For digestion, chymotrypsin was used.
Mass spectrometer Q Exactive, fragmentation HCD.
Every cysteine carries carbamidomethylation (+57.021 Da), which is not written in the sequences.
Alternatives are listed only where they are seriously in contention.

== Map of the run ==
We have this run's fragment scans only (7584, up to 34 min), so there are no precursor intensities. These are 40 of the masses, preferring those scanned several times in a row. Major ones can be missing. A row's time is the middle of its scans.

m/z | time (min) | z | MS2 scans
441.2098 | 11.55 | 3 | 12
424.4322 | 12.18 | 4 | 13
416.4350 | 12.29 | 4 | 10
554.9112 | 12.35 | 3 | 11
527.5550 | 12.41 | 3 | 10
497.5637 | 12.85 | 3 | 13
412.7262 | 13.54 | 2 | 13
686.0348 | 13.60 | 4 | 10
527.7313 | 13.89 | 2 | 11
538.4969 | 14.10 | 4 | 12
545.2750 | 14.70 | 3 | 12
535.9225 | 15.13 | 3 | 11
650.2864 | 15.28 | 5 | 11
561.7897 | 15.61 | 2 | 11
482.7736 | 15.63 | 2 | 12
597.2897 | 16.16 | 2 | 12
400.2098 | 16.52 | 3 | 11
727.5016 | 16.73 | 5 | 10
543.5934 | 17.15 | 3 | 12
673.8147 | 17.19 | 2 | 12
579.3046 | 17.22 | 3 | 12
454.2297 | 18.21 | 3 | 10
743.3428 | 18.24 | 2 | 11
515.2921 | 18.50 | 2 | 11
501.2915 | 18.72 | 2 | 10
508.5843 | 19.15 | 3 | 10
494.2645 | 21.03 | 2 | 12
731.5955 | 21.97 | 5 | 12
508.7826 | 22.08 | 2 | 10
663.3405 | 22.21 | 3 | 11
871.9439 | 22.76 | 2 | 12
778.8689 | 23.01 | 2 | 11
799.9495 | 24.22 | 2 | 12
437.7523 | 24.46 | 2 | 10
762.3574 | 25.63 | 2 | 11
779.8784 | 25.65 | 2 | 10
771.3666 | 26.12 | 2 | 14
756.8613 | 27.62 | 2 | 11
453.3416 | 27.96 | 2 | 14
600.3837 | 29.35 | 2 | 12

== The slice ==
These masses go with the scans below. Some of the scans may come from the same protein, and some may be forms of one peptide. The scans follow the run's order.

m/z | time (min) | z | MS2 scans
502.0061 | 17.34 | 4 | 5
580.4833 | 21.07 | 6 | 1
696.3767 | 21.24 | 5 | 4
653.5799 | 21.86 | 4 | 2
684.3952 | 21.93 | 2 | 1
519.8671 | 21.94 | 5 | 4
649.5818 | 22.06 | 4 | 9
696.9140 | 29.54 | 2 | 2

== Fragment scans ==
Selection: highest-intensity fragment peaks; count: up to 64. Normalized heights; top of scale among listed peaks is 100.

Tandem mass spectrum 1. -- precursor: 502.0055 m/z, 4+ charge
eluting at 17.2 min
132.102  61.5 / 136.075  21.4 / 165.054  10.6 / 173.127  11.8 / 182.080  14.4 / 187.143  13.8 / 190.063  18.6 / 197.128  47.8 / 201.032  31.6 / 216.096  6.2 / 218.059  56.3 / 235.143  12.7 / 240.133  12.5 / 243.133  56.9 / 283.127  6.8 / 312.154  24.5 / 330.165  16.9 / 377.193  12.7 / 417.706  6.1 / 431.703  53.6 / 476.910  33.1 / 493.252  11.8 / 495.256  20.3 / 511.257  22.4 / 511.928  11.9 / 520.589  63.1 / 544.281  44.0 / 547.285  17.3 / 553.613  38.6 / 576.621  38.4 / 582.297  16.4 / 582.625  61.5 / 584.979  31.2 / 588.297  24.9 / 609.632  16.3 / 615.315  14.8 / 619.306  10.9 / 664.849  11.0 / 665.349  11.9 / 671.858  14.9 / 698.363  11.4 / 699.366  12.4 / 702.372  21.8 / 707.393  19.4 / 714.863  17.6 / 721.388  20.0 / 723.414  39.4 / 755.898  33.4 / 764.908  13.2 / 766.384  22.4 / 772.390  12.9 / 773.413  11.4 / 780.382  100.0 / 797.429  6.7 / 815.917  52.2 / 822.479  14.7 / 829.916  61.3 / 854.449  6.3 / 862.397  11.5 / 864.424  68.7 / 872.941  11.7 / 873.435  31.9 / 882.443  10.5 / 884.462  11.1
Peak labels: 132.102 [y(1)], 190.063 [a(2)], 216.096 [SQ internal], 218.059 [b(2)], 243.133 [y(2)-NH3], 330.165 [y(3)-NH3], 431.703 [b(7)^2], 476.910 [b(12)^3], 520.589 [b(13)^3], 553.613 [b(14)^3], 582.625 [b(15)^3], 698.363 [PAIREM internal], 702.372 [b(6)], 714.863 [b(12)^2], 780.382 [b(13)^2], 829.916 [b(14)^2], 862.397 [b(7)], 864.424 [b(15)-H2O^2], 873.435 [b(15)^2]
Possible sequences:
1) GCISRKCPAIREMVSQL, probability 99%

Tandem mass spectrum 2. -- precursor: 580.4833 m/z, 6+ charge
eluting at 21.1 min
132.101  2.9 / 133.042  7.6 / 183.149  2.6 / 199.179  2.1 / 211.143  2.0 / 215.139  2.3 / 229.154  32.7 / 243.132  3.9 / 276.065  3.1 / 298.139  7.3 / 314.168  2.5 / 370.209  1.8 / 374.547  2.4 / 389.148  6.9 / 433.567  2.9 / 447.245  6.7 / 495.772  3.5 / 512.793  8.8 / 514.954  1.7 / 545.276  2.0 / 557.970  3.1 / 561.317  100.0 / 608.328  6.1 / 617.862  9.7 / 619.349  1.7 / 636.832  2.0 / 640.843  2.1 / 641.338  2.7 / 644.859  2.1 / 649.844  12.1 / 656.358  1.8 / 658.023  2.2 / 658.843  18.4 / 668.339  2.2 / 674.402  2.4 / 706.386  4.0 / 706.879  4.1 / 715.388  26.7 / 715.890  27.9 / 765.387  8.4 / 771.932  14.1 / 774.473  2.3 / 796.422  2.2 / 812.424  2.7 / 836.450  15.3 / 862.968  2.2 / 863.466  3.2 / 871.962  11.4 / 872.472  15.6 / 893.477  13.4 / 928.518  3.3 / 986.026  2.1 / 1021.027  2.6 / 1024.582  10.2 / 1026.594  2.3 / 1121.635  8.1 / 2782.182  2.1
Peak labels: 132.101 [y(1)], 133.042 [imm. C(cam)], 211.143 [b(2)-NH3], 215.139 [TL internal], 229.154 [y(2)], 243.132 [LE internal], 276.065 [DC internal], 314.168 [LEA internal], 374.547 [y(10)^3], 389.148 [LDC internal], 512.793 [y(9)^2], 514.954 [b(15)^3], 557.970 [b(16)^3], 561.317 [y(10)^2], 608.328 [b(12)^2], 617.862 [y(11)^2], 619.349 [b(18)^3], 649.844 [b(13)-H2O^2], 658.843 [b(13)^2], 668.339 [PTRPTD internal], 674.402 [y(12)^2], 706.386 [b(14)-H2O^2], 706.879 [b(14)-NH3^2], 715.388 [b(14)^2], 715.890 [b(14)^2 M+1], 771.932 [b(15)^2], 836.450 [b(16)^2], 862.968 [b(17)-H2O^2], 863.466 [b(17)-NH3^2], 871.962 [b(17)^2], 928.518 [b(18)^2], 986.026 [b(19)^2], 1024.582 [y(9)], 1121.635 [y(10)]
Possible sequences:
1) KVTRKDGNASGTTLLEALDCILPPTRPTDKPL, probability 90%

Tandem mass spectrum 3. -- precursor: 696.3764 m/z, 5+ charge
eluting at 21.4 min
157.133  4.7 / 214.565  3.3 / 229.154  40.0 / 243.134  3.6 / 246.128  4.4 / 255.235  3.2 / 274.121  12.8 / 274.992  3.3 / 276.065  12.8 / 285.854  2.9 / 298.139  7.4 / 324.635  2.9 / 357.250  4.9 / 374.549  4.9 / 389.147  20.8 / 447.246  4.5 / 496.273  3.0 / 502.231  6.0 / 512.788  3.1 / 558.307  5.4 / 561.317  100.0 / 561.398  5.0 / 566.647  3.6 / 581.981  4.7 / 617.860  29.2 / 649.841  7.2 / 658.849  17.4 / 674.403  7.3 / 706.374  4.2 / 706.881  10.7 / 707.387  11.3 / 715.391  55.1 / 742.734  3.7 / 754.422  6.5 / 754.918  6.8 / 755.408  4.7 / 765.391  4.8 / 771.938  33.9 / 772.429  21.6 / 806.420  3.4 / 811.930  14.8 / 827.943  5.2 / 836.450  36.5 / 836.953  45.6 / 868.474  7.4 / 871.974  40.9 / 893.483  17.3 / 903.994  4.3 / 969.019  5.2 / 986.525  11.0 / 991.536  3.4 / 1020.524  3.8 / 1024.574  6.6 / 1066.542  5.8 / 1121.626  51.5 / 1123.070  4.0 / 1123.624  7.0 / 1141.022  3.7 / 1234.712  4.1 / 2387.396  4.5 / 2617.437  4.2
Same neutral mass as scan 2, at another charge and at about the same time. Shared peaks include scan 2's y(2), y(9), y(9)^2, y(10), y(10)^2, y(10)^3, y(11)^2 and y(12)^2.
Peak labels: 229.154 [y(2)], 243.134 [LE internal], 246.128 [CI-CO internal], 274.121 [CI internal], 276.065 [DC internal], 357.250 [y(3)], 374.549 [y(10)^3], 389.147 [LDC internal], 502.231 [LDCI internal], 512.788 [y(9)^2], 561.317 [y(10)^2], 617.860 [y(11)^2], 649.841 [b(13)-H2O^2], 658.849 [b(13)^2], 674.403 [y(12)^2], 706.881 [b(14)-NH3^2], 707.387 [b(14)-NH3^2 M+1], 715.391 [b(14)^2], 754.422 [y(13)^2], 754.918 [y(13)^2 M+1], 771.938 [b(15)^2], 811.930 [y(14)^2], 827.943 [b(16)-NH3^2], 836.450 [b(16)^2], 836.953 [b(16)^2 M+1], 868.474 [y(15)^2], 871.974 [b(17)^2], 903.994 [y(16)^2], 1024.574 [y(9)], 1121.626 [y(10)], 1123.624 [y(20)-NH3^2], 1234.712 [y(11)]
Possible sequences:
1) KVTRKDGNASGTTLLEALDCILPPTRPTDKPL, probability 90%

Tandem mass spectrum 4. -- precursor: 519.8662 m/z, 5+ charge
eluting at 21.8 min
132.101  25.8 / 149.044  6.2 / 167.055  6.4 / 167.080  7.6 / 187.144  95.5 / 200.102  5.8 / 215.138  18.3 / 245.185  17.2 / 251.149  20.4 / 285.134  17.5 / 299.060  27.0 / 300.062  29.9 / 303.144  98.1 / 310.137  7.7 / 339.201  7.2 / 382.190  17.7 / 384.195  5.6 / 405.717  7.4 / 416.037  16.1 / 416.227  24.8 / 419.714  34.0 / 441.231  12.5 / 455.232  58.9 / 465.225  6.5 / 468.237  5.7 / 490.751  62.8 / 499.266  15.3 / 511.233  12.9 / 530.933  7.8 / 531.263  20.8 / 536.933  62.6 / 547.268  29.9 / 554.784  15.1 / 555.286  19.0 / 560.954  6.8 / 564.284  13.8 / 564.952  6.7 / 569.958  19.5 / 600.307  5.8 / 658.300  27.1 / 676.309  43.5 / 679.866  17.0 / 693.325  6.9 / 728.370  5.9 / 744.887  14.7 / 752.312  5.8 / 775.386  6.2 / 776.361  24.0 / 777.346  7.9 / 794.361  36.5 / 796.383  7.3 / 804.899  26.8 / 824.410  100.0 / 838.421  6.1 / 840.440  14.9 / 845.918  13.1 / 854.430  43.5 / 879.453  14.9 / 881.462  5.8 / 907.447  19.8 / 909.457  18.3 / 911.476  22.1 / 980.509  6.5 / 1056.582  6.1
Peak labels: 200.102 [AQ internal], 251.149 [IH internal], 285.134 [y(2)-H2O], 303.144 [y(2)], 382.190 [MIH internal], 384.195 [b(6)^2], 416.227 [y(3)], 419.714 [b(7)^2], 455.232 [b(8)^2], 490.751 [b(9)^2], 511.233 [EMIH internal], 536.933 [b(14)^3], 547.268 [y(4)], 554.784 [b(10)^2], 555.286 [b(10)^2 M+1], 569.958 [b(15)^3], 658.300 [y(5)-H2O], 676.309 [y(5)], 679.866 [y(11)^2], 775.386 [y(6)], 796.383 [b(14)-NH3^2], 804.899 [b(14)^2], 838.421 [b(7)], 845.918 [b(15)-NH3^2], 854.430 [b(15)^2], 879.453 [y(15)^2], 881.462 [a(8)], 909.457 [b(8)]
Possible sequences:
1) LKHDLCAAAQENTRVIVEMIHF, probability 99%

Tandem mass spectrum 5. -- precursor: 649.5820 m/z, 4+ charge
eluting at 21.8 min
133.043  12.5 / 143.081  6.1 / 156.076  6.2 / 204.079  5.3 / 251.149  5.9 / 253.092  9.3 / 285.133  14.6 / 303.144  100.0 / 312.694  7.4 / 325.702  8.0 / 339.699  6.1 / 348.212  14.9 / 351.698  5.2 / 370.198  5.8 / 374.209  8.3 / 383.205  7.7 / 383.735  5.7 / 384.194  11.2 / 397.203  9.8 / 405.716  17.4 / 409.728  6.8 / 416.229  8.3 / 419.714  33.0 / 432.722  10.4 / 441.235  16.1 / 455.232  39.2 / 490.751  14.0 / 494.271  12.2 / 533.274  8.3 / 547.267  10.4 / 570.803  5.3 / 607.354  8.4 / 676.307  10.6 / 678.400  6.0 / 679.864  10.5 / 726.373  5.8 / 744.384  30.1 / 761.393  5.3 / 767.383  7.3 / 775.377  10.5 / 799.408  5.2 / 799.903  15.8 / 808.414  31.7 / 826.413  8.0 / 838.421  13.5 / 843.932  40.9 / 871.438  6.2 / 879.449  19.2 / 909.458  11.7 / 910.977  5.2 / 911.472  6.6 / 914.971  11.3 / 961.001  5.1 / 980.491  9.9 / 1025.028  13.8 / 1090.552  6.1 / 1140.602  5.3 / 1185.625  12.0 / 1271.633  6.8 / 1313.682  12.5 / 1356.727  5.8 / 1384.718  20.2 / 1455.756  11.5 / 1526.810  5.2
The same neutral mass as scan 4, in a different charge state and at about the same time. Recurring here: scan 4's b(9)^2, y(2), y(3), y(4), y(5), y(6), y(11)^2 and y(15)^2.
Peak labels: 133.043 [imm. C(cam)], 143.081 [AA internal], 251.149 [IH internal], 253.092 [HD internal], 285.133 [y(2)-H2O], 303.144 [y(2)], 384.194 [b(6)^2], 416.229 [y(3)], 419.714 [b(7)^2], 455.232 [b(8)^2], 490.751 [b(9)^2], 494.271 [b(4)], 547.267 [y(4)], 607.354 [b(5)], 676.307 [y(5)], 679.864 [y(11)^2], 744.384 [y(12)^2], 767.383 [b(6)], 775.377 [y(6)], 799.408 [y(13)-H2O^2], 799.903 [y(13)-NH3^2], 808.414 [y(13)^2], 838.421 [b(7)], 843.932 [y(14)^2], 879.449 [y(15)^2], 909.458 [b(8)], 910.977 [b(16)^2], 911.472 [b(16)^2 M+1], 914.971 [y(16)^2], 980.491 [b(9)], 1025.028 [b(18)^2], 1090.552 [b(19)^2]
Possible sequences:
1) LKHDLCAAAQENTRVIVEMIHF, probability 99%

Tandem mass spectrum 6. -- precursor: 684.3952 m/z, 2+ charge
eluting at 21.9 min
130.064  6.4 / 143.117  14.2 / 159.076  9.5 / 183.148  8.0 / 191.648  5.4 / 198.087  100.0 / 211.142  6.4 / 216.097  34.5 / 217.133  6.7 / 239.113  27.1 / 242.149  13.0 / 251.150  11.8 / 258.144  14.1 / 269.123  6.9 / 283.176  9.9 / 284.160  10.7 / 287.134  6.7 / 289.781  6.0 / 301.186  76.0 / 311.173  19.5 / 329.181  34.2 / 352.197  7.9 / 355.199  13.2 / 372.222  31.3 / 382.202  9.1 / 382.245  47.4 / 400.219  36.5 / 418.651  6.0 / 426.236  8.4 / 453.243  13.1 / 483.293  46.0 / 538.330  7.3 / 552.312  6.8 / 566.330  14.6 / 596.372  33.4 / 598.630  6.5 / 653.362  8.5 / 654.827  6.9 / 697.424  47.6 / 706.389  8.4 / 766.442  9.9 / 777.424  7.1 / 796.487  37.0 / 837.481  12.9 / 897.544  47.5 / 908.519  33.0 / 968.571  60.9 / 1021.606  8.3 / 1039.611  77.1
Peak labels: 159.076 [b(2)], 198.087 [b(3)-H2O], 216.097 [b(3)], 239.113 [TH internal], 242.149 [GLA internal], 251.150 [HL internal], 258.144 [SGL internal], 301.186 [a(4)], 311.173 [b(4)-H2O], 329.181 [b(4)], 352.197 [ITH internal], 372.222 [a(5)], 382.202 [b(5)-H2O], 382.245 [y(3)], 400.219 [b(5)], 453.243 [b(6)-H2O], 483.293 [y(4)], 596.372 [y(5)], 653.362 [b(8)-H2O], 697.424 [y(6)], 796.487 [y(7)], 897.544 [y(8)], 968.571 [y(9)], 1021.606 [y(10)-H2O], 1039.611 [y(10)]
Possible sequences:
1) ASGLAATVTITHLL, probability 99%

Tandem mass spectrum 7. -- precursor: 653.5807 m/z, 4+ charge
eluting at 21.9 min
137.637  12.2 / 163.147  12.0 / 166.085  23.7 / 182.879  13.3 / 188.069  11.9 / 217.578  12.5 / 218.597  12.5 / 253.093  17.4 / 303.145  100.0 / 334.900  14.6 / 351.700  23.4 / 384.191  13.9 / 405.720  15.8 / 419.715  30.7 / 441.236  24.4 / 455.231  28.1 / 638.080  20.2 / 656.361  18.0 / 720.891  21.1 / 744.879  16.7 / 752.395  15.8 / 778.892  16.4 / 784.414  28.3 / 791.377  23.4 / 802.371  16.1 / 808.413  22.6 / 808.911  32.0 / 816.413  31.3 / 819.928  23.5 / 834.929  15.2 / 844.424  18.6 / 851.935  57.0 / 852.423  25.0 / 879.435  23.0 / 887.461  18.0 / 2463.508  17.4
Against scan 5, this peptide measures about 15.99 Da heavier. Recurring here: that scan's b(6)^2, b(7)^2, b(8)^2 and y(2). Shifted by that mass, divided by the ion's charge: scan 5's y(6) to 791.377, y(12)^2 to 752.395, y(13)^2 to 816.413, y(14)^2 to 851.935, y(15)^2 to 887.461.
Peak labels: 166.085 [y(1)], 253.093 [HD internal], 303.145 [y(2)], 384.191 [b(6)^2], 419.715 [b(7)^2], 455.231 [b(8)^2], 752.395 [y(12)^2], 784.414 [y(13)-CH4SO^2], 791.377 [y(6)], 816.413 [y(13)^2], 819.928 [y(14)-CH4SO^2], 851.935 [y(14)^2], 887.461 [y(15)^2]
Possible sequences:
1) LKHDLCAAAQENTRVIVEM[Oxidation]IHF, probability 90%

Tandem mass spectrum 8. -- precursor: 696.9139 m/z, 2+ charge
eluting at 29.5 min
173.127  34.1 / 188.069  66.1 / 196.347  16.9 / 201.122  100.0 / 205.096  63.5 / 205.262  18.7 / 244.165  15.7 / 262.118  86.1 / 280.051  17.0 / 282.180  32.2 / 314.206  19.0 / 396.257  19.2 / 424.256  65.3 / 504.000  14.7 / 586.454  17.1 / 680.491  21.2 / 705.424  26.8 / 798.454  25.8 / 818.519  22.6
Peak labels: 173.127 [a(2)], 201.122 [b(2)], 205.096 [y(1)], 262.118 [y(2)], 282.180 [PLA internal], 314.206 [b(3)], 424.256 [PVGGI internal], 798.454 [y(8)]
Possible sequences:
1) SLLPLAPVGGIIGW, probability 90%

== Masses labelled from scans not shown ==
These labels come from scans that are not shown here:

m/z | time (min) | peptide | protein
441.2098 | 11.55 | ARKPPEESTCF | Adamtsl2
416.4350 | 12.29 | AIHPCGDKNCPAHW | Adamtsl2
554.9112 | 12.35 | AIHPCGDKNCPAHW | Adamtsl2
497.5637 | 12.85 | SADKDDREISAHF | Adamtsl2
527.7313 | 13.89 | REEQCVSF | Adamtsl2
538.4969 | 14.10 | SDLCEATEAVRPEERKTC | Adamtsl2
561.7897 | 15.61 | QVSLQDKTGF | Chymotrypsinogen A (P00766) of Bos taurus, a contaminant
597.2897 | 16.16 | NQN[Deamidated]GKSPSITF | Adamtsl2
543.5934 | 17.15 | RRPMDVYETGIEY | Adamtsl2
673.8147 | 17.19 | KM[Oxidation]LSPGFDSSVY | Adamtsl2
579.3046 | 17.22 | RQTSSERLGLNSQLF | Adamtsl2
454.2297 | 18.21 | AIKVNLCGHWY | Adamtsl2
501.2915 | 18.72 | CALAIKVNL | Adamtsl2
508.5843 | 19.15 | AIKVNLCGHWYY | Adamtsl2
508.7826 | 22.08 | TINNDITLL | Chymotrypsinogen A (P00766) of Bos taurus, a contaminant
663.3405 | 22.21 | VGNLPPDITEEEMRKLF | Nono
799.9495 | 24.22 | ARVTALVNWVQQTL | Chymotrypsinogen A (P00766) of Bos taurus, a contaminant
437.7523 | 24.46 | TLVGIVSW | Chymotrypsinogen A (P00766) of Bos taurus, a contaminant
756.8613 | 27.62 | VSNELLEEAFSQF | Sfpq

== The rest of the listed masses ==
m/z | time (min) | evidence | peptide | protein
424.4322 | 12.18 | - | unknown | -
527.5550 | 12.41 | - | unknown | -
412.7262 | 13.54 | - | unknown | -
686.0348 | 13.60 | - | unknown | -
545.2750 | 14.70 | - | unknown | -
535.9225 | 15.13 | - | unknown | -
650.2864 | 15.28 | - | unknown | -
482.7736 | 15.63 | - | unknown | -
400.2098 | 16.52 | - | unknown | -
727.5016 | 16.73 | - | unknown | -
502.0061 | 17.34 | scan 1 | GCISRKCPAIREMVSQL | -
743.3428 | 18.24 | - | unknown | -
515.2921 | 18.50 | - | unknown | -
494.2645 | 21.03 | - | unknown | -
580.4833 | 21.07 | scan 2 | KVTRKDGNASGTTLLEALDCILPPTRPTDKPL | -
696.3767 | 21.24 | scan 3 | KVTRKDGNASGTTLLEALDCILPPTRPTDKPL | -
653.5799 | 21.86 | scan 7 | LKHDLCAAAQENTRVIVEM[Oxidation]IHF | -
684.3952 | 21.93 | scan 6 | ASGLAATVTITHLL | -
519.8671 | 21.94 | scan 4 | LKHDLCAAAQENTRVIVEMIHF | -
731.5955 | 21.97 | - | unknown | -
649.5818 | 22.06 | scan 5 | LKHDLCAAAQENTRVIVEMIHF | -
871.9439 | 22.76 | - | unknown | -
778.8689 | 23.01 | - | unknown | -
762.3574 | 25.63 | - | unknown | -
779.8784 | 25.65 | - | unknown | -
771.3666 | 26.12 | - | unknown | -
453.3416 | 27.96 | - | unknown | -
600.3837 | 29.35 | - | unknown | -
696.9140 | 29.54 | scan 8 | SLLPLAPVGGIIGW | -